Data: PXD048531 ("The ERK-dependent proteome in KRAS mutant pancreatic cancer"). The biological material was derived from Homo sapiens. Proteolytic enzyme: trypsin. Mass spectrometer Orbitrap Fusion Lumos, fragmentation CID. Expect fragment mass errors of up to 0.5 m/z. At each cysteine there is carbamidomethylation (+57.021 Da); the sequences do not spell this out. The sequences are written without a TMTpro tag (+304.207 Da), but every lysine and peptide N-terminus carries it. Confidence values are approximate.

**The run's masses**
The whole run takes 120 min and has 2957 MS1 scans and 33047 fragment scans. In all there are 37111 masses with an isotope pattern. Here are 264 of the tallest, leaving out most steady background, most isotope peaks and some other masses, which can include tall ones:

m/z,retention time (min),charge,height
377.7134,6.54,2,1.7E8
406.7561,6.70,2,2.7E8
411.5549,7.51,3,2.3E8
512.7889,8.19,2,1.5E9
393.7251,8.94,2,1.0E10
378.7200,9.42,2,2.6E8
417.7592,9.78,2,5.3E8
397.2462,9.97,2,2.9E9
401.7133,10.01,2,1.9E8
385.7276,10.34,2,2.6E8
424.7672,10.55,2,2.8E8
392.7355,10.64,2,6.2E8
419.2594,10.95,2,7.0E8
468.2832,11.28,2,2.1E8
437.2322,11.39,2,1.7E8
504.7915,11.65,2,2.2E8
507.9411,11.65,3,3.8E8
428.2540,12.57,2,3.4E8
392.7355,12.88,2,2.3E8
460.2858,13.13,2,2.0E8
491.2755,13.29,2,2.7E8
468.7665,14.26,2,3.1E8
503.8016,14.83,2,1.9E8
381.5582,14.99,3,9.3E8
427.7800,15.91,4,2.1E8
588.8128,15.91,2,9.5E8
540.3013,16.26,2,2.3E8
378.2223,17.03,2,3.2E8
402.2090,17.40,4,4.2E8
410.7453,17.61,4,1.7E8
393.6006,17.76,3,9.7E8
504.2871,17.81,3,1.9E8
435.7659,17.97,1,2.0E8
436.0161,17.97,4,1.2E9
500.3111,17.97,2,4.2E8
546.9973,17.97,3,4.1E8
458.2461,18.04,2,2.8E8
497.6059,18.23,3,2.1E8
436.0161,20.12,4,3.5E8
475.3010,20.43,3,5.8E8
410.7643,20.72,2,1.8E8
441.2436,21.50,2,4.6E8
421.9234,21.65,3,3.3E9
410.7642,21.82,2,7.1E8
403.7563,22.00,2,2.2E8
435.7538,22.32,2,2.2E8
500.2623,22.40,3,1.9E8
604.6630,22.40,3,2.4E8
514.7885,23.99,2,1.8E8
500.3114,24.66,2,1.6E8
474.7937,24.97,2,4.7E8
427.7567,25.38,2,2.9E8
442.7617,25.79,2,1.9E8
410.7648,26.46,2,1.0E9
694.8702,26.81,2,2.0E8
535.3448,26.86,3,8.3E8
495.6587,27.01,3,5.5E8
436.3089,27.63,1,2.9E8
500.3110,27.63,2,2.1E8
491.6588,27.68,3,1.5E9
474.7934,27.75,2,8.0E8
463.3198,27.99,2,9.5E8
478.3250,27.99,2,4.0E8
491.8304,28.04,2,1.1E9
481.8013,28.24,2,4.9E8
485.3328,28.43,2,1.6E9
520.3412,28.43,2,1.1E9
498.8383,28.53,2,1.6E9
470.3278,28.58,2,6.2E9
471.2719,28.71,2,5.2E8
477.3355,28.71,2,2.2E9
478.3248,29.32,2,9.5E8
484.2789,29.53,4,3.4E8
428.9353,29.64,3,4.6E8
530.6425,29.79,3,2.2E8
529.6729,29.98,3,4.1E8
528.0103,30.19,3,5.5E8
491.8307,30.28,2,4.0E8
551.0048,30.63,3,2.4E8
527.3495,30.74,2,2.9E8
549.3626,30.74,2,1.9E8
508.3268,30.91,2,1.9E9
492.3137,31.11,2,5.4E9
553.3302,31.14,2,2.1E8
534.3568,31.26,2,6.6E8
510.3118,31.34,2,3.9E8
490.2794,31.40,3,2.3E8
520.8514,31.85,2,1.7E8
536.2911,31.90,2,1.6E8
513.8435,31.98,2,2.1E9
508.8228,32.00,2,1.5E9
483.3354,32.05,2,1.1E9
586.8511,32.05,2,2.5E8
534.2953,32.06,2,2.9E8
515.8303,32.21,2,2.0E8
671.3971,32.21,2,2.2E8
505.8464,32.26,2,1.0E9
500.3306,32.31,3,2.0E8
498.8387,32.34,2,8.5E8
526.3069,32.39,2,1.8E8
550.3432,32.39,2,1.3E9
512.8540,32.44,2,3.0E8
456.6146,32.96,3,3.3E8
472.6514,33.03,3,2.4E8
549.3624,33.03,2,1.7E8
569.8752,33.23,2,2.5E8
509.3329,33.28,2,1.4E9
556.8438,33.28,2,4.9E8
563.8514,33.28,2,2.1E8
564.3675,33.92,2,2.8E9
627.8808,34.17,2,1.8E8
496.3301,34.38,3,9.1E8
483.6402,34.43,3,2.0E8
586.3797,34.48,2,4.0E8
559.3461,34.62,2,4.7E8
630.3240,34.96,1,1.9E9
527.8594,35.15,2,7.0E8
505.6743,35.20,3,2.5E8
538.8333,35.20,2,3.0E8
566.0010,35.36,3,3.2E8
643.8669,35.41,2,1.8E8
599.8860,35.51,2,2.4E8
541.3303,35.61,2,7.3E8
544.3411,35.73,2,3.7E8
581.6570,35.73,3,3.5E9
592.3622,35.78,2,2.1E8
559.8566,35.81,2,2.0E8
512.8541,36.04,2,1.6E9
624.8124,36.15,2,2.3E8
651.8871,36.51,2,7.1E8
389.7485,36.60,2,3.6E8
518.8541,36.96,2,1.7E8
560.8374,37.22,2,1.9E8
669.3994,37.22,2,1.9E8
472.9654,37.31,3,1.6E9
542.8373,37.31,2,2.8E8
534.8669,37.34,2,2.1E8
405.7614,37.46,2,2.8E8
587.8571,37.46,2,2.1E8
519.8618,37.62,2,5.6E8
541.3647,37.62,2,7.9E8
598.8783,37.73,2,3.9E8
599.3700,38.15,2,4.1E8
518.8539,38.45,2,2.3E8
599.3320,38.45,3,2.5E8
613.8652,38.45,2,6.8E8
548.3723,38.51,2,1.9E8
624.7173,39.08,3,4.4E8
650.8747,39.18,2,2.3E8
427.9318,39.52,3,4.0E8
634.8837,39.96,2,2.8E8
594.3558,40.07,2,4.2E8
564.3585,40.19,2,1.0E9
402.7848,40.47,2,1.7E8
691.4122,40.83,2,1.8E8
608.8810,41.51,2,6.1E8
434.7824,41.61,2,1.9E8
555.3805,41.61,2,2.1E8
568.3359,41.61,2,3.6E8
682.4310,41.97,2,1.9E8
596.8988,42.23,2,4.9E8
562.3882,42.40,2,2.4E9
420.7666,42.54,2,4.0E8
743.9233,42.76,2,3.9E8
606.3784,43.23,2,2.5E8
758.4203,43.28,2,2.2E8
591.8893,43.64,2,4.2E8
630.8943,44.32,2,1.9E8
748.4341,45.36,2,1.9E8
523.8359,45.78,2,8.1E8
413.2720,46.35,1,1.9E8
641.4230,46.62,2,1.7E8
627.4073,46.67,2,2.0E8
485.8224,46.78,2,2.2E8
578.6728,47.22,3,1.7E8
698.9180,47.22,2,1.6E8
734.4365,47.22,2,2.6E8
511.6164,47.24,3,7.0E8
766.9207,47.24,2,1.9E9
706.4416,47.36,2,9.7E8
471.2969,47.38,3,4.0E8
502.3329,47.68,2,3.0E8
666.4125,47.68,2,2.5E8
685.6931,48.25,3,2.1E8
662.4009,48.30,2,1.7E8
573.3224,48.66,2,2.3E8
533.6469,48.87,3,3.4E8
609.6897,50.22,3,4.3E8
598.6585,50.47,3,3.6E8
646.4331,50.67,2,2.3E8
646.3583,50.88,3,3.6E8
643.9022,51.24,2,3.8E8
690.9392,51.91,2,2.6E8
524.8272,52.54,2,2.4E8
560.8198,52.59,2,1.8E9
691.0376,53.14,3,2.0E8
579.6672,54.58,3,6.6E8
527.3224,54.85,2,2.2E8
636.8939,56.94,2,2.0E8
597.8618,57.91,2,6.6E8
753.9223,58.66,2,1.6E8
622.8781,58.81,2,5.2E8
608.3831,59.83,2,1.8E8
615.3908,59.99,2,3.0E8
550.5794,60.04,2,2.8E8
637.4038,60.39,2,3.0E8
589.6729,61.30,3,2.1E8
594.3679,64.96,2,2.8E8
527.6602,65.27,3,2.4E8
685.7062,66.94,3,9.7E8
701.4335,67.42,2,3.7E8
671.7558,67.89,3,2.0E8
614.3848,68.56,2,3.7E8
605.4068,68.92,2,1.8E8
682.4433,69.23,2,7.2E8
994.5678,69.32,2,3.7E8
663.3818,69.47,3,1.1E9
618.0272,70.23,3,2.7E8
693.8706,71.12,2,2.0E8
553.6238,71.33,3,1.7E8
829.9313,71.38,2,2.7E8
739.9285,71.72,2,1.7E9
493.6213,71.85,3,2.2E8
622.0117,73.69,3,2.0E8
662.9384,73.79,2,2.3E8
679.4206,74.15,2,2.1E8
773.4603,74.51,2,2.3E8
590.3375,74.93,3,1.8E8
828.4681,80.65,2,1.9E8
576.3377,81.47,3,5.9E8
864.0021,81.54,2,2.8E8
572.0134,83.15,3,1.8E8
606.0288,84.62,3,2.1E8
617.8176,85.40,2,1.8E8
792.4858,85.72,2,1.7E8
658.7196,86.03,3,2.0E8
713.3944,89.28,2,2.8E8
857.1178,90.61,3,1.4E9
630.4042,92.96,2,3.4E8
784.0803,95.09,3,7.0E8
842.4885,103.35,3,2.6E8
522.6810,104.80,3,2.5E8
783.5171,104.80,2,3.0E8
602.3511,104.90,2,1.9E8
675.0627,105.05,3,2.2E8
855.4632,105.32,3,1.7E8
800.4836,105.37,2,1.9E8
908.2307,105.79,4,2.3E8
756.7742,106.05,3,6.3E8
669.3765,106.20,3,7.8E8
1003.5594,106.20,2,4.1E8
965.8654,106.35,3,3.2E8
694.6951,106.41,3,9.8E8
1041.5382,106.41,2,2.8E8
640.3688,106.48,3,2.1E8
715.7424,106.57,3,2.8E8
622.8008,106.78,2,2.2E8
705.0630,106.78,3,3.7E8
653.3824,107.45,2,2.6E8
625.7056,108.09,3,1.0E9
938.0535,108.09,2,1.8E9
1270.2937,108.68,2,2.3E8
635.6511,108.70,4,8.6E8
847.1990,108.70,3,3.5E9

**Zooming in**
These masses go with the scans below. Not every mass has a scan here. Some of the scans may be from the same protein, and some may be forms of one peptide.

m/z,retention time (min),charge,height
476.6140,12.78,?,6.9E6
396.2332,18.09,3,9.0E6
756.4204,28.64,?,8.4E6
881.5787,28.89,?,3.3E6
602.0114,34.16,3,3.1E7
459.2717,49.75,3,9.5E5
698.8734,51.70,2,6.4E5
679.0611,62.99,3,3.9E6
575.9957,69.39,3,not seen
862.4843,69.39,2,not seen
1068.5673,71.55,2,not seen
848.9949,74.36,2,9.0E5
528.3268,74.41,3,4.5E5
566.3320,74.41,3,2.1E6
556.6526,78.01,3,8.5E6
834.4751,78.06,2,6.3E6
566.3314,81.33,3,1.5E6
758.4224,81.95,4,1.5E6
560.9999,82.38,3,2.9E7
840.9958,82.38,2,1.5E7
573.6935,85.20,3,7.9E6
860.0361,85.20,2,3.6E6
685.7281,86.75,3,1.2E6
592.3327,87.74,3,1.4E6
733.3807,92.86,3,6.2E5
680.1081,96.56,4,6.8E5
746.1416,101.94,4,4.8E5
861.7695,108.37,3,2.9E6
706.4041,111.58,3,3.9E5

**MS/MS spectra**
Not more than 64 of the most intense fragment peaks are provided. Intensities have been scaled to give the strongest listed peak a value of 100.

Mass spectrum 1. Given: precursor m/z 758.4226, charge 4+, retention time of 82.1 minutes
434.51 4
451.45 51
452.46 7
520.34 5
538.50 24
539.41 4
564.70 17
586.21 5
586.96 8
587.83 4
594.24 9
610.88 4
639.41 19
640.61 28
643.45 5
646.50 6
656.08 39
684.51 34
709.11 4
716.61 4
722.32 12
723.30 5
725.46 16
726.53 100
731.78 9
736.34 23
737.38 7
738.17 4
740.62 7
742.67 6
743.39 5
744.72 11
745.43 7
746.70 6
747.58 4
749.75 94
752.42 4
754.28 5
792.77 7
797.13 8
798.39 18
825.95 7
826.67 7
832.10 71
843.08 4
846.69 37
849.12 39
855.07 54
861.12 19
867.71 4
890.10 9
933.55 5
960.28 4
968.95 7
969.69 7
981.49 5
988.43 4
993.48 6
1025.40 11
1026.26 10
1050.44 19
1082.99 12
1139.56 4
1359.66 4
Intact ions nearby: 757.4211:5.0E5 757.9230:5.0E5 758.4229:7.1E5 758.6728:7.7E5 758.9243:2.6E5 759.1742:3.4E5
Peak assignments:
  451.45 y1
  538.50 y2
  639.41 y3
  867.71 y5
  861.12 y14^2
  656.08 b7^2
  684.51 b8^2
  797.13 b10^2
  846.69 b11^2
  890.10 b12^2
  933.55 b13^2
  1082.99 b16^2
  520.34 y2-H2O
  452.46 y1 M+1
  539.41 y2 M+1
Proposed peptide: GSGGEWKGPQVSSALNLDTSK - 99%

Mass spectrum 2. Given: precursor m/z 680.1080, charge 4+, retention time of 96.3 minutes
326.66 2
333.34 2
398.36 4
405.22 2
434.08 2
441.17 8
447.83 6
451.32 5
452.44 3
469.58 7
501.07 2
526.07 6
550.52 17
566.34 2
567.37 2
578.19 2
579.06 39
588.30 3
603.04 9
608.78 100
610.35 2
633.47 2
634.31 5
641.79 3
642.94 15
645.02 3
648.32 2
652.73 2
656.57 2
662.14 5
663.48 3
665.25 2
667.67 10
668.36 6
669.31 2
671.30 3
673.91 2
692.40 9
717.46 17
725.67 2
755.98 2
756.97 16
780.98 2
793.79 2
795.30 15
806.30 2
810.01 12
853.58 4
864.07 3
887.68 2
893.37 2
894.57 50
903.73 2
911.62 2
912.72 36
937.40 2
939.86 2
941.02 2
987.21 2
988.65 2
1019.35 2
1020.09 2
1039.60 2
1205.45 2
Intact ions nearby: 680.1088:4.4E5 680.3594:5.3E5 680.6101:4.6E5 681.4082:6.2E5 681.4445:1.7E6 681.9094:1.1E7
Peak assignments:
  451.32 y1
  550.52 y6^2
  579.06 y7^2
  642.94 y8^2
  692.40 y9^2
  756.97 y10^2
  864.07 y12^2
  912.72 y13^2
  608.78 y13^3
  795.30 b4
  894.57 b5
  1205.45 b8
  667.67 b9^2
  717.46 b10^2
  810.01 b12^2
Proposed peptide: M[+15.9949]DIDVPDVEVQGPDWHLK - 99%

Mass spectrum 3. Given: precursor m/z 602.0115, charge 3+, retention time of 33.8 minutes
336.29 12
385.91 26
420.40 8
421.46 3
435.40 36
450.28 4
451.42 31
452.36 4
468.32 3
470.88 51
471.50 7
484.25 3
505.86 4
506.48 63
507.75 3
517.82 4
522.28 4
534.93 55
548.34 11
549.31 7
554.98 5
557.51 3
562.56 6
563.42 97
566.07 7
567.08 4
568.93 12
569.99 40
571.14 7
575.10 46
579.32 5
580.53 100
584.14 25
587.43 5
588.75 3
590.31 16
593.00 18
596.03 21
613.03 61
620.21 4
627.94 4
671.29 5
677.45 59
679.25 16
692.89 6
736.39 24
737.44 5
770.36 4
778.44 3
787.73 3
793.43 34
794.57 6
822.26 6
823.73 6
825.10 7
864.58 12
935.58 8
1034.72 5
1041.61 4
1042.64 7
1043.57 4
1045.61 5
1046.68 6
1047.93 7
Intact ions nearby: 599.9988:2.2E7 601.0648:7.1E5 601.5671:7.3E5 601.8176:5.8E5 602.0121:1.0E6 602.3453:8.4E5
Peak assignments:
  451.42 y1
  580.53 y2
  679.25 y3
  736.39 y4
  793.43 y5
  864.58 y6
  935.58 y7
  468.32 y7^2
  1034.72 y8
  517.82 y8^2
  420.40 b1
  671.29 b3
  336.29 b3^2
  770.36 b4
  385.91 b4^2
  435.40 b5^2
  470.88 b6^2
  534.93 b8^2
  563.42 b9^2
  613.03 b10^2
  677.45 b11^2
  506.48 b7^2 or a2
  596.03 precursor-H2O^3
  421.46 b1 M+1
  452.36 y1 M+1
  737.44 y4 M+1
  794.57 y5 M+1
Proposed peptide: DNHVVAAGGVEK - 99%

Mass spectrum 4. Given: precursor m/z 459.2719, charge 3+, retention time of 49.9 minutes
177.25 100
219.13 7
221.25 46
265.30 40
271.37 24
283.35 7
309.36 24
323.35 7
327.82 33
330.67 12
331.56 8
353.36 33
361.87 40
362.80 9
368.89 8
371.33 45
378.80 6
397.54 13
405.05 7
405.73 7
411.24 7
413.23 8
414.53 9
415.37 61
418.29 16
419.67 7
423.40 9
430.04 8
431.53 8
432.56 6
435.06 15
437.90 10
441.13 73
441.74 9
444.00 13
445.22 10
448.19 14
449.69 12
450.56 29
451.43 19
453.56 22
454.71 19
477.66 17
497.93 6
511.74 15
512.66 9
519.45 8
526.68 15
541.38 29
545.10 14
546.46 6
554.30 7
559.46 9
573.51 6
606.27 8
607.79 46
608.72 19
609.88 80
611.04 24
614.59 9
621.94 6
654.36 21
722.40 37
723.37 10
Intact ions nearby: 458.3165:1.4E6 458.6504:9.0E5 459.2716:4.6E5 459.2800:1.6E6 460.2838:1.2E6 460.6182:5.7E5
Peak assignments: -
Proposed peptide: unassigned

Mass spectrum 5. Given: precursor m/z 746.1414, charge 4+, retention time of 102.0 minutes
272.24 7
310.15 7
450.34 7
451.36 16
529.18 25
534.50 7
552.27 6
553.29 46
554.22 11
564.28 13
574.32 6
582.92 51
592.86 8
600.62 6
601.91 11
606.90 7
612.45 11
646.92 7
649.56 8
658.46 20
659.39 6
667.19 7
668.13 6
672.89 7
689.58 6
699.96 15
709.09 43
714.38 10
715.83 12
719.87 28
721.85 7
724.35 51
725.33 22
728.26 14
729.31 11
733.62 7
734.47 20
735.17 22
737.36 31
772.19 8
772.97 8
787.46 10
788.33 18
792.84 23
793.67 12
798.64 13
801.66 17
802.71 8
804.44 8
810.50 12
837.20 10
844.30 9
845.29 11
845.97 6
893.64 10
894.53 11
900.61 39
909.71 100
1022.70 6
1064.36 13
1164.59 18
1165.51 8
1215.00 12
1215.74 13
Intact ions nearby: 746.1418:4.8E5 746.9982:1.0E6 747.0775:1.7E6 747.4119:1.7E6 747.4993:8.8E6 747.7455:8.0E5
Peak assignments:
  272.24 y2
  553.29 y5
  667.19 y6
  724.35 y7
  534.50 y10^2
  582.92 y11^2
  646.92 y12^2
  601.91 b8^2
  658.46 b9^2
  709.09 b10^2
  845.29 b12^2
  909.71 b13^2
  1022.70 b15^2
  1215.00 b19^2
  900.61 b13-H2O^2
  1164.59 y11 or y21^2
  554.22 y5 M+1
  725.33 y7 M+1
Proposed peptide: LHVFDANTLTWSQPETLGNPPSPR - 99%

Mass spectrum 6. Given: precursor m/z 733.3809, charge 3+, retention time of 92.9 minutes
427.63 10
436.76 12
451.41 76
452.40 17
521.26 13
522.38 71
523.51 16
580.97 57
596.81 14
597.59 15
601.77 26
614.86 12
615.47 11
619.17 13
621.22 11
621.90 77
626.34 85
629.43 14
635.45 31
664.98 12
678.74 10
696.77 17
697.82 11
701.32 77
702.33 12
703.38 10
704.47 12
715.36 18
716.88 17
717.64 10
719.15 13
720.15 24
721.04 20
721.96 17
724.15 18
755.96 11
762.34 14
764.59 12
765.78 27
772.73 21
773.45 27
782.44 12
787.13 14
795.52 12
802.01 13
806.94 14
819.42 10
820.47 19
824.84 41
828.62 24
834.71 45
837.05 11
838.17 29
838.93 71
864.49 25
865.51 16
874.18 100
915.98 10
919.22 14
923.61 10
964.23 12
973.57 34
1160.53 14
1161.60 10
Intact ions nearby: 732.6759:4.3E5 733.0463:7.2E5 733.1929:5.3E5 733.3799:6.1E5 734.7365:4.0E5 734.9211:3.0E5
Peak assignments:
  451.41 y1
  522.38 y2
  635.45 y3
  782.44 y4
  716.88 y10^2
  864.49 b5
  664.98 b9^2
  874.18 b13^2
  452.40 y1 M+1
  523.51 y2 M+1
  865.51 b5 M+1
Proposed peptide: DPTFVCSGCSFLAK at M+1 - 85%

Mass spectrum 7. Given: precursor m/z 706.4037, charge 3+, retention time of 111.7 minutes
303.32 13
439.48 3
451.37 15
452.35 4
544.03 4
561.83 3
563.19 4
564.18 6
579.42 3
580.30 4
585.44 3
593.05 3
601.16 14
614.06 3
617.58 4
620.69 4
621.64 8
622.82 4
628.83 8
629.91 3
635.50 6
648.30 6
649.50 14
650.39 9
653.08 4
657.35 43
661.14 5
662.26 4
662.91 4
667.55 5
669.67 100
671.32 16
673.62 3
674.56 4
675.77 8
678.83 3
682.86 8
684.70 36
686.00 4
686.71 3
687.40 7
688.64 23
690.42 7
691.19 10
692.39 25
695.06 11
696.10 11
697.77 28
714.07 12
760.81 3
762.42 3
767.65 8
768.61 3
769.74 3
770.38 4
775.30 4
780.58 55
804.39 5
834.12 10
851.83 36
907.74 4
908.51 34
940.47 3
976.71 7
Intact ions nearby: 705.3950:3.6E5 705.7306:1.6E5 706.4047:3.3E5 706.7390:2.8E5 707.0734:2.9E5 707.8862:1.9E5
Peak assignments:
  303.32 y2
  691.19 y5
  669.67 y11^2
  580.30 b3
  667.55 b4
  780.58 b5
  601.16 b9^2
  657.35 b10^2
  714.07 b11^2
  851.83 b13^2
  908.51 b14^2
  976.71 b15^2
  649.50 b4-H2O
Proposed peptide: TSSSIPPIILLQFLHM[+15.9949] - 99%

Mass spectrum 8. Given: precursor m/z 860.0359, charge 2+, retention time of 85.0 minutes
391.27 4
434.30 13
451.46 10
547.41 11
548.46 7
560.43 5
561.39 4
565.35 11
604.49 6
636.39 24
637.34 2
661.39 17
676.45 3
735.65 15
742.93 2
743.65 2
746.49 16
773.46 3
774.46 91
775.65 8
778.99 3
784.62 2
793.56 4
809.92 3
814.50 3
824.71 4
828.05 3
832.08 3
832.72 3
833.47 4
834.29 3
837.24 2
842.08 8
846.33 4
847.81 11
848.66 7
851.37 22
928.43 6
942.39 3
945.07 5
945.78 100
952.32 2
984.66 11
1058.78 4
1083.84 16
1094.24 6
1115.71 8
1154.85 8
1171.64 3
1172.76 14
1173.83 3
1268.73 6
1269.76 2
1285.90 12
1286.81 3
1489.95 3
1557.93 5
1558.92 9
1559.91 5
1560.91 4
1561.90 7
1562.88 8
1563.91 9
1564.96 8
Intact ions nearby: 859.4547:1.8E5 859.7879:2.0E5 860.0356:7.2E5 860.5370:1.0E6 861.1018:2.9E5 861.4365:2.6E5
Peak assignments:
  451.46 y1
  565.35 y2
  636.39 y3
  735.65 y4
  945.78 y6
  1058.78 y7
  1115.71 y8
  1172.76 y9
  1285.90 y10
  434.30 b1
  547.41 b2
  604.49 b3
  661.39 b4
  774.46 b5
  984.66 b7
  1083.84 b8
  1154.85 b9
  1268.73 b10
  746.49 a5
  851.37 precursor-H2O^2
  637.34 y3 M+1
  775.65 b5 M+1
  1173.83 y9 M+1
  1269.76 b10 M+1
  1286.81 y10 M+1
Proposed peptide: ELGGIPIVANK - 99%

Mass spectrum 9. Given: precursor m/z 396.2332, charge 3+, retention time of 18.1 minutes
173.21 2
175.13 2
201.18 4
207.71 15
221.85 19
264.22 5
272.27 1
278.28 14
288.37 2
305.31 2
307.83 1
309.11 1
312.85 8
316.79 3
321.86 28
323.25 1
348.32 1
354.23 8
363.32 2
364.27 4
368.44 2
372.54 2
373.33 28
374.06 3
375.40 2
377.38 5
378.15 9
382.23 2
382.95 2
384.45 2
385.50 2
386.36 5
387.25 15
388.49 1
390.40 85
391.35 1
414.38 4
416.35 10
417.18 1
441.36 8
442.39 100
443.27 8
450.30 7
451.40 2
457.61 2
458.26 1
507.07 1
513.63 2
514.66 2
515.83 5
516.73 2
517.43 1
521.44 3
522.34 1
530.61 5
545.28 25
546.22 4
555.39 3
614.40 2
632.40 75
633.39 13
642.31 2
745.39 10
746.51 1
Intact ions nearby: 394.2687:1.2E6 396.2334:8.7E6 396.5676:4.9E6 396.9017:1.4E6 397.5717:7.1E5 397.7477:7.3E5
Peak assignments:
  416.35 y3
  545.28 y4
  632.40 y5
  316.79 y5^2
  745.39 y6
  373.33 y6^2
  442.39 b1
  221.85 b1^2
  555.39 b2
  278.28 b2^2
  642.31 b3
  321.86 b3^2
  386.36 b4^2
  450.30 b5^2
  414.38 a1
  390.40 precursor-H2O^3
  417.18 y3 M+1
  443.27 b1 M+1
  546.22 y4 M+1
  633.39 y5 M+1
  746.51 y6 M+1
Proposed peptide: HISEQLR - 85%; HLSEQLR - 10%

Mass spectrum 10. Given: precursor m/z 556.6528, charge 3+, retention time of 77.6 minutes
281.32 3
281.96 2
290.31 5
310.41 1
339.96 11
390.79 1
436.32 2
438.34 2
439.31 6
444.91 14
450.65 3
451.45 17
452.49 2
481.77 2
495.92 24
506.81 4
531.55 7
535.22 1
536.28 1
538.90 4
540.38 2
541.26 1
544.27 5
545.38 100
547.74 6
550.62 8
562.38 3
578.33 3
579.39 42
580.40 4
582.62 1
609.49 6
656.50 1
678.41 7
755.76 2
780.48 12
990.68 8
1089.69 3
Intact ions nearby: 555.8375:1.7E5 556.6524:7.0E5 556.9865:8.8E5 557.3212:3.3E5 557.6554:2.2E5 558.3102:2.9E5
Peak assignments:
  451.45 y1
  579.39 y2
  290.31 y2^2
  678.41 y3
  339.96 y3^2
  444.91 y5^2
  780.48 b3
  439.31 b4^2
  990.68 b5
  495.92 b5^2
  1089.69 b6
  545.38 b6^2
  562.38 y2-NH3
  452.49 y1 M+1
  580.40 y2 M+1
Proposed peptide: ECWPLVQK - 98%

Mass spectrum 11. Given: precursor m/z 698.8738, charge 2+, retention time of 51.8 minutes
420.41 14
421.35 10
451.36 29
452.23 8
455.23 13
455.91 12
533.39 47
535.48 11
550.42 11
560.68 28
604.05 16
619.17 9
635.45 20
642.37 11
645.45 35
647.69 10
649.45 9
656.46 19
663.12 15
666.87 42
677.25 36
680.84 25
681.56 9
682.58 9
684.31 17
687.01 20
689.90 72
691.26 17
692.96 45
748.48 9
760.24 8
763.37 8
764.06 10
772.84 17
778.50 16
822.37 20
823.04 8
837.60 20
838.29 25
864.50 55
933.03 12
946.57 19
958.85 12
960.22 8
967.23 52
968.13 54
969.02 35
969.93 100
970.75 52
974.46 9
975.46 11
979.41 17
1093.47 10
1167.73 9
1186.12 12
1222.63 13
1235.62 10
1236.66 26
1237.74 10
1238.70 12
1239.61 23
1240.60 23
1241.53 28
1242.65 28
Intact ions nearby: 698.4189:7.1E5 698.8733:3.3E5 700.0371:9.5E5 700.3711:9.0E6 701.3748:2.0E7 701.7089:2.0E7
Peak assignments:
  451.36 y3
  864.50 y8
  979.41 y9
  533.39 b2
  677.25 b4
  778.50 b5
  946.57 b7
  1093.47 b8
  1222.63 b9
  649.45 a4
  689.90 precursor-H2O^2
  452.23 y3 M+1
Proposed peptide: LDGSTPAFER - 99%

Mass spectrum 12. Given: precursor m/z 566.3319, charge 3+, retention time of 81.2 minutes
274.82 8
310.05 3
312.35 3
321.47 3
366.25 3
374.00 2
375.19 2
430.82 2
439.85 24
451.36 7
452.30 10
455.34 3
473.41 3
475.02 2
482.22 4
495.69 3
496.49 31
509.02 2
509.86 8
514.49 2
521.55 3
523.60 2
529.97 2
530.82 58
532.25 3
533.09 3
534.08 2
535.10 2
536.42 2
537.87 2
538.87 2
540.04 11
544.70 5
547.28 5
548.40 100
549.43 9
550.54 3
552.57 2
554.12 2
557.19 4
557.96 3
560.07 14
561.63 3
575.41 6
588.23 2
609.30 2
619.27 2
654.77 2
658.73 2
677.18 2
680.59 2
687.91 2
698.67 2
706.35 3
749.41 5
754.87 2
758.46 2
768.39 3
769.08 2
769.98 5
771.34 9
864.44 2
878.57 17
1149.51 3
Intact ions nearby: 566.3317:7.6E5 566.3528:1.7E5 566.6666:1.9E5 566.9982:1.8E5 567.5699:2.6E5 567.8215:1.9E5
Peak assignments:
  451.36 y1
  548.40 y2
  274.82 y2^2
  706.35 y4
  475.02 y6^2
  452.30 b1
  749.41 b4
  878.57 b5
  439.85 b5^2
  496.49 b6^2
  540.04 b7^2
  1149.51 b8
Proposed peptide: M[+15.9949]PSLEISAPK - 99%

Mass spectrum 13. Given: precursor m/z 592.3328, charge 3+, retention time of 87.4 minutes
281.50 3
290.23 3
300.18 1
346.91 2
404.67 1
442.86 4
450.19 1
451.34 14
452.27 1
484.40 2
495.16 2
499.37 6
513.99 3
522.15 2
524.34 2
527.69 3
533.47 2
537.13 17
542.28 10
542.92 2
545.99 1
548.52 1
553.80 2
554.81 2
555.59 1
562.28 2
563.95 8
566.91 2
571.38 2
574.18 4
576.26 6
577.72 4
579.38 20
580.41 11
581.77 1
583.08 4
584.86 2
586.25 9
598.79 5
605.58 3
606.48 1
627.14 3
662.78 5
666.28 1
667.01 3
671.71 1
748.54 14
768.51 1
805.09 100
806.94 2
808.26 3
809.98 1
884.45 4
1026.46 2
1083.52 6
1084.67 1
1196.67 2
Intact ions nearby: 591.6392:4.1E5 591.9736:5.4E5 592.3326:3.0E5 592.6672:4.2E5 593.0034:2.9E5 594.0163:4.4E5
Peak assignments:
  451.34 y1
  579.38 y2
  290.23 y2^2
  1083.52 b7
  542.28 b7^2
  1196.67 b8
  586.25 precursor-H2O^3
  452.27 y1 M+1
  1084.67 b7 M+1
Proposed peptide: QFSSVDDLQK - 99%

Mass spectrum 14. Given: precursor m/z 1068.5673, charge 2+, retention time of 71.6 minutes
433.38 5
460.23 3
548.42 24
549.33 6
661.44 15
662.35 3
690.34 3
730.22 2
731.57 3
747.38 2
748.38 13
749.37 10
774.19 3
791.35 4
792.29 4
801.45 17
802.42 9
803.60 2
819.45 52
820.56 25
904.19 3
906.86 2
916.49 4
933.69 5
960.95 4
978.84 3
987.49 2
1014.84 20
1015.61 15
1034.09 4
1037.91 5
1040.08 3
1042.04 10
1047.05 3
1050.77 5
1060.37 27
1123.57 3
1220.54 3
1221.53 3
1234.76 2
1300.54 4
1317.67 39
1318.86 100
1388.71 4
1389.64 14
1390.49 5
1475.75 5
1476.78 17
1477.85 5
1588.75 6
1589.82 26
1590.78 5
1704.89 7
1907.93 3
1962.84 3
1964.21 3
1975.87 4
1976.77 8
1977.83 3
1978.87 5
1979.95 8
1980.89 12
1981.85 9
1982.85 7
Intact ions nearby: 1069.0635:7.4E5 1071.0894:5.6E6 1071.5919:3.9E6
Peak assignments:
  1123.57 y10
  1220.54 y11
  1317.67 y12
  1388.71 y13
  1475.75 y14
  1588.75 y15
  433.38 b1
  548.42 b2
  661.44 b3
  748.38 b4
  819.45 b5
  916.49 b6
  801.45 b5-H2O
  802.42 y7 or b5-NH3
  1060.37 precursor-NH3^2
  549.33 b2 M+1
  662.35 b3 M+1
  820.56 b5 M+1
  1221.53 y11 M+1
Proposed peptide: QDLSAPPGYTLTENVAR - 99%

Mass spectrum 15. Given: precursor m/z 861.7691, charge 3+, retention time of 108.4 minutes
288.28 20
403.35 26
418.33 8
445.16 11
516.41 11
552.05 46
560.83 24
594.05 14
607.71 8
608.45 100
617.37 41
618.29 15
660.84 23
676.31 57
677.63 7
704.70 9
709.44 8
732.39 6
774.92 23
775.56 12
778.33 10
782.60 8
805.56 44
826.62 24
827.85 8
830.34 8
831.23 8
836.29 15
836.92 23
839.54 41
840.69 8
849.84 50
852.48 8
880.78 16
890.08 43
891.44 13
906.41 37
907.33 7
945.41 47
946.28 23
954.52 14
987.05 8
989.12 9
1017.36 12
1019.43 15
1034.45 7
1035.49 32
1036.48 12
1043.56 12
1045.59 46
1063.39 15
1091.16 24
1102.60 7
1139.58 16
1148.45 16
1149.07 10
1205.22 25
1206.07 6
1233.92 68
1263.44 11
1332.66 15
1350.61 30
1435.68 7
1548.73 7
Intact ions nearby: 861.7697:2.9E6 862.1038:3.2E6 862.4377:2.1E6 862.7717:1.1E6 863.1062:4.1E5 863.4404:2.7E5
Peak assignments:
  288.28 y2
  403.35 y3
  516.41 y4
  676.31 y5
  805.56 y6
  906.41 y7
  1035.49 y8
  1263.44 y10
  1350.61 y11
  732.39 y12^2
  418.33 b1
  778.33 b4
  891.44 b5
  1019.43 b6
  1233.92 b8
  617.37 b8^2
  660.84 b9^2
  1435.68 b10
  1548.73 b11
  774.92 b11^2
  839.54 b12^2
  890.08 b13^2
  954.52 b14^2
  1034.45 b15^2
  1091.16 b16^2
  1205.22 b18^2
  1332.66 y11-H2O
  1102.60 b7-H2O
  709.44 b10-H2O^2
  830.34 b12-H2O^2
  945.41 b14-H2O^2
  1139.58 b17-H2O^2
  1148.45 y9 or b17^2
  907.33 y7 M+1
  1036.48 y8 M+1
Proposed peptide: IAECLQTISDLETECLDLR - 99%

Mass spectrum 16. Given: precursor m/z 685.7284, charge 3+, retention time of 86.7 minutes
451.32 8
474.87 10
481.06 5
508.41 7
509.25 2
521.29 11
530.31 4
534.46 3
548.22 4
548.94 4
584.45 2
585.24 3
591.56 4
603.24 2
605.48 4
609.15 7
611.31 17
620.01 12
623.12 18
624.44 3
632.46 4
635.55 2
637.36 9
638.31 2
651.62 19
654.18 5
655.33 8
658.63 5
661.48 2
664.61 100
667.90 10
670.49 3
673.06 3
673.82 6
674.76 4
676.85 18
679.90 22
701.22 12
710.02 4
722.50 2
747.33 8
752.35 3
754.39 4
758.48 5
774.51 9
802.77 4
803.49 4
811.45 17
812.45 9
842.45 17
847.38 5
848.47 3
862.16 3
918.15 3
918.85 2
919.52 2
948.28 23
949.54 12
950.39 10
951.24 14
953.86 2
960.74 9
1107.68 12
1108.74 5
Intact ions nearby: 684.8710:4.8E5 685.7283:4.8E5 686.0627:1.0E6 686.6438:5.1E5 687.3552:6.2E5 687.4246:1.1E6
Peak assignments:
  451.32 y1
  508.41 y2
  655.33 y3
  754.39 y4
  811.45 y5
  474.87 y6^2
  661.48 y9^2
  710.02 y10^2
  637.36 b3
  1107.68 b7
  623.12 b8^2
  651.62 b9^2
  774.51 b11^2
  679.90 precursor-H2O^3
  509.25 y2 M+1
  812.45 y5 M+1
  1108.74 b7 M+1
Proposed peptide: QGFPIIFHGVM[+15.9949]GK - 99%

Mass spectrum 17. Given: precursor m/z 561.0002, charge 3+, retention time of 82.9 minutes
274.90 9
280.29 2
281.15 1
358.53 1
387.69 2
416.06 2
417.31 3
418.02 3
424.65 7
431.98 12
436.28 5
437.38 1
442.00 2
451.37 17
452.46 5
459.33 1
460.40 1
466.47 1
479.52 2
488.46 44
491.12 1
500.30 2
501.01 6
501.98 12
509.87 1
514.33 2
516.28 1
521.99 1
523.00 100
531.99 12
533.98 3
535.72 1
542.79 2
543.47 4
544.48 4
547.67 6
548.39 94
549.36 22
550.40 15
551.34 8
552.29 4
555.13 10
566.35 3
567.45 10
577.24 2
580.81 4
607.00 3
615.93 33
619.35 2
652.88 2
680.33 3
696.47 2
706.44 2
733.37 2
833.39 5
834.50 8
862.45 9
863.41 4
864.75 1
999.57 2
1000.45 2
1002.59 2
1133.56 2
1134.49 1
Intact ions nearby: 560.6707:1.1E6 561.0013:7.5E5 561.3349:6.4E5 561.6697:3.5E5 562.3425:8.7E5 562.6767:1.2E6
Against scan 12, the neutral mass is about 16.00 Da lighter. The peaks in common include that scan's y1, y2 and y2^2. Moved by the same mass, divided by the ion's charge: that scan's b1 to 436.28, b5 to 862.45, b5^2 to 431.98, b6^2 to 488.46, b8 to 1133.56.
Peak assignments:
  451.37 y1
  548.39 y2
  274.90 y2^2
  436.28 b1
  862.45 b5
  431.98 b5^2
  488.46 b6^2
  1133.56 b8
  567.45 b8^2
  615.93 b9^2
  523.00 b7-H2O^2
  607.00 b9-H2O^2
  834.50 a5
  555.13 precursor-H2O^3
  437.38 b1 M+1
  452.46 y1 M+1
  549.36 y2 M+1
  863.41 b5 M+1
  1134.49 b8 M+1
Proposed peptide: MPSLEISAPK - 99%

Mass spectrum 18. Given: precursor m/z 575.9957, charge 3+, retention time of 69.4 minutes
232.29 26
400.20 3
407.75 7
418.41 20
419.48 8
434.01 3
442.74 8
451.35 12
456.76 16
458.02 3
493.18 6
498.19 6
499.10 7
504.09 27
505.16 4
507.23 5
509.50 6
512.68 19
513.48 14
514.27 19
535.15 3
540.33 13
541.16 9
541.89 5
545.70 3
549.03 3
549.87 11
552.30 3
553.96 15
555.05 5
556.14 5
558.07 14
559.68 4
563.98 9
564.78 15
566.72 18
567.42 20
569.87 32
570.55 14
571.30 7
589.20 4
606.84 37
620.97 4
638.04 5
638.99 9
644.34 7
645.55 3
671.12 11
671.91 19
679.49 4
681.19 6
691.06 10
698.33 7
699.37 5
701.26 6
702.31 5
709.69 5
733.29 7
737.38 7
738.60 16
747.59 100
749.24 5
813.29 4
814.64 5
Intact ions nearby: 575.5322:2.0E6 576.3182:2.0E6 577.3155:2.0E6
Peak assignments:
  232.29 y2
  513.48 y5
  570.55 y6
  512.68 y10^2
  418.41 b1
  419.48 b1 M+1
Proposed peptide: IPEGPIDQGPAIGR at M+2 - 95%; IPEGPIDQ[+0.9840]GPAIGR at M+1 - 5%

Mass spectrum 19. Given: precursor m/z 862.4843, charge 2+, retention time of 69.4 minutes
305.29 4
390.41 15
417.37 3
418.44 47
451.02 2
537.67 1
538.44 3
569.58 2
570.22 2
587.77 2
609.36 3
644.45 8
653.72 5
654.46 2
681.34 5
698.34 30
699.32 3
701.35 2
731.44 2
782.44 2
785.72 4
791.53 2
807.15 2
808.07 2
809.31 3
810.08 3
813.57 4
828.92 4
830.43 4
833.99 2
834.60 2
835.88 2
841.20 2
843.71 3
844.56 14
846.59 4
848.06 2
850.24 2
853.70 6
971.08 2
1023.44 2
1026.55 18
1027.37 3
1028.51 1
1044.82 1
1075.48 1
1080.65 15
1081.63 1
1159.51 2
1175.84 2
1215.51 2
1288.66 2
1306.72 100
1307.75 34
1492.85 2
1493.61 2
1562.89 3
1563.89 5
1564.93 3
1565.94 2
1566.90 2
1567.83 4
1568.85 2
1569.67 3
Peak assignments:
  570.22 y6
  698.34 y7
  813.57 y8
  1023.44 y10
  1080.65 y11
  1306.72 y13
  418.44 b1
  644.45 b3
  701.35 b4
  1026.55 b7
  1492.85 b12
  681.34 y7-NH3
  390.41 a1
  853.70 precursor-H2O^2
  699.32 y7 M+1
  1027.37 b7 M+1
  1081.63 y11 M+1
  1307.75 y13 M+1
Proposed peptide: IPEGPIDQGPAIGR - 99%

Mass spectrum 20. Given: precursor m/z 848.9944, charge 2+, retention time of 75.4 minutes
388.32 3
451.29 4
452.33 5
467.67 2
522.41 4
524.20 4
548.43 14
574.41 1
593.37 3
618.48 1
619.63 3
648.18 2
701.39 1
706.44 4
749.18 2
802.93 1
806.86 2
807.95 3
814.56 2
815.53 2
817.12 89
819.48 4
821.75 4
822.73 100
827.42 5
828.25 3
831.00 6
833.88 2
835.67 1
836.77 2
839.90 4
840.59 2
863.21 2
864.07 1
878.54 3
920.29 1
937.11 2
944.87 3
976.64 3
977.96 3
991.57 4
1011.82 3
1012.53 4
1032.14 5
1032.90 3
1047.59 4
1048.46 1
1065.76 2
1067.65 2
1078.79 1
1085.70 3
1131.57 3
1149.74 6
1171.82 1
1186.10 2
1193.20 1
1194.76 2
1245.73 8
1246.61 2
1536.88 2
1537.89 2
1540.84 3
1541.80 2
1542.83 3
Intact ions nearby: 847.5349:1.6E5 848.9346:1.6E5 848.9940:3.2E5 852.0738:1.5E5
Same neutral mass as scan 12, at another charge, but 6 min earlier. The peaks in common include that scan's b1, b5, b8, y1, y2 and y4.
Peak assignments:
  451.29 y1
  548.43 y2
  706.44 y4
  819.48 y5
  1245.73 y9
  452.33 b1
  878.54 b5
  991.57 b6
  1149.74 b8
  522.41 y7-H2O^2
Proposed peptide: M[+15.9949]PSLEISAPK - 99%

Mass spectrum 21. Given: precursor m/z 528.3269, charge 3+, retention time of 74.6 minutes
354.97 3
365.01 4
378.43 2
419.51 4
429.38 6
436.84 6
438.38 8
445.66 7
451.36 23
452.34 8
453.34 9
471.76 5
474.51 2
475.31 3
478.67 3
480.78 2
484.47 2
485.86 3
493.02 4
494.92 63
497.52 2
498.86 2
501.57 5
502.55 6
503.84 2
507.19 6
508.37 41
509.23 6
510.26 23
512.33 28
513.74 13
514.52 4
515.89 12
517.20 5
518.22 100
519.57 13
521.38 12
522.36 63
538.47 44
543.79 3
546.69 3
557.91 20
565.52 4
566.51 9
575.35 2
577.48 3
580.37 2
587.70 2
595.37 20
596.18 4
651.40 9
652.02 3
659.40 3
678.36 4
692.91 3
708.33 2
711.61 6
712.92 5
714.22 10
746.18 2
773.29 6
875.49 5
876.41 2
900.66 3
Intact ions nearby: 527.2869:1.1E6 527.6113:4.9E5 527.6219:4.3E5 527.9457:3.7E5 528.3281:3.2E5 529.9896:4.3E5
Peak assignments:
  451.36 y1
  508.37 y2
  595.37 y3
  519.57 y7^2
  659.40 b3
  875.49 b5
  438.38 b5^2
  494.92 b6^2
  538.47 b7^2
  557.91 b8-H2O^2
  518.22 a2
  522.36 precursor-H2O^3
  452.34 y1 M+1
  509.23 y2 M+1
  596.18 y3 M+1
  876.41 b5 M+1
Proposed peptide: LQISELSGK - 99%

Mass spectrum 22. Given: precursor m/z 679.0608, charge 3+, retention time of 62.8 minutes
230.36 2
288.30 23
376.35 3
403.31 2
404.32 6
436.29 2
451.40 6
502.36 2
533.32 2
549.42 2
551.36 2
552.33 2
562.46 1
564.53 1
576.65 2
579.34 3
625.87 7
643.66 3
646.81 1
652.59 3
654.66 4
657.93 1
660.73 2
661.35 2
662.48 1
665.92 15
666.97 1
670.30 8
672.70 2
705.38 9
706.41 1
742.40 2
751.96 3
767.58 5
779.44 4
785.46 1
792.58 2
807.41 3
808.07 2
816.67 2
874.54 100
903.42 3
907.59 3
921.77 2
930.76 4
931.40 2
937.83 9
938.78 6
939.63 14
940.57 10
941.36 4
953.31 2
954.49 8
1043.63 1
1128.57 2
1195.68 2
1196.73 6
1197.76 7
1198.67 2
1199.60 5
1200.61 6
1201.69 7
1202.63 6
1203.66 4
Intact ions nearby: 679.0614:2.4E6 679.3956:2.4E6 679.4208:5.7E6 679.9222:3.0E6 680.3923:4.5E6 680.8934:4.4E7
Peak assignments:
  288.30 y2
  785.46 y7
  665.92 y9^2
  751.96 y11^2
  404.32 b1
  705.38 b4
  625.87 b6^2
  654.66 b7^2
  874.54 b11^2
  376.35 a1
  706.41 b4 M+1
Proposed peptide: VEGDLKGPEVDIR - 99%

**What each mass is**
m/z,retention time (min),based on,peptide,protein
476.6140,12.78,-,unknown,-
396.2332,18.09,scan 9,HISEQLR,ATG16L1 (or a close relative)
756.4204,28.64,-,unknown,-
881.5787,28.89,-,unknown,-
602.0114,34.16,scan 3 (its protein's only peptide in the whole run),DNHVVAAGGVEK,QPRT (rests on one peptide)
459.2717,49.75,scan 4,unknown,-
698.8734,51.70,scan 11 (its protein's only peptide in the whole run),LDGSTPAFER,RAD54L2 (rests on one peptide)
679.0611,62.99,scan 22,VEGDLKGPEVDIR,AHNAK
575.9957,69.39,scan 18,IPEGPIDQGPAIGR at M+2,FUT8
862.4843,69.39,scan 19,IPEGPIDQGPAIGR,FUT8
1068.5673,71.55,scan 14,QDLSAPPGYTLTENVAR,MTCL1
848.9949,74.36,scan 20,M[+15.9949]PSLEISAPK,AHNAK
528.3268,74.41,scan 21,LQISELSGK,MTCL1
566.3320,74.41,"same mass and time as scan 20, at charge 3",M[+15.9949]PSLEISAPK,AHNAK
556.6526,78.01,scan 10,ECWPLVQK,KRR1
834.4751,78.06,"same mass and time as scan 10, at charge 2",ECWPLVQK,KRR1
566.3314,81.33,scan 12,M[+15.9949]PSLEISAPK,AHNAK
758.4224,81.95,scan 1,GSGGEWKGPQVSSALNLDTSK,AHNAK
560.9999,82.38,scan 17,MPSLEISAPK,AHNAK
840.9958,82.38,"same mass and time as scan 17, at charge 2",MPSLEISAPK,AHNAK
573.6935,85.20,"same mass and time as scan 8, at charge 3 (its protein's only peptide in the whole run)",ELGGIPIVANK,ARMC10 (rests on one peptide)
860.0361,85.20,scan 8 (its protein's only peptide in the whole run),ELGGIPIVANK,ARMC10 (rests on one peptide)
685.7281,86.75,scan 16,QGFPIIFHGVM[+15.9949]GK,MOV10
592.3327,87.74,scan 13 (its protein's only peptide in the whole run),QFSSVDDLQK,ZNF423 (rests on one peptide)
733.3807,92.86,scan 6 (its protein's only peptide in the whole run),DPTFVCSGCSFLAK at M+1,ZHX3 (rests on one peptide)
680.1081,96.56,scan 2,M[+15.9949]DIDVPDVEVQGPDWHLK,AHNAK
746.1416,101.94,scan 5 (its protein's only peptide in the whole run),LHVFDANTLTWSQPETLGNPPSPR,RABEPK (rests on one peptide)
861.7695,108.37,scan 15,IAECLQTISDLETECLDLR,ATG16L1
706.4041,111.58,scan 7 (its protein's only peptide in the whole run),TSSSIPPIILLQFLHM[+15.9949],USP14 (rests on one peptide)

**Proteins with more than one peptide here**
- Scans 1, 2, 12, 17, 20 and 22: 4 peptides of Neuroblast differentiation-associated protein AHNAK (AHNAK, Q09666). These scans cover residues 859-876, 2988-3000, 4906-4915 and 5592-5612 of its 5890 residues.
- Scans 9 and 15: 2 peptides of Autophagy-related protein 16-1 (ATG16L1, Q676U5). These scans cover residues 16-22 and 131-149 of its 607 residues. 1 of the peptides could also come from a close relative.
- Scans 14 and 21: 2 peptides of Microtubule cross-linking factor 1 (MTCL1, Q9Y4B5). These scans cover residues 703-711 and 1835-1851 of its 1905 residues.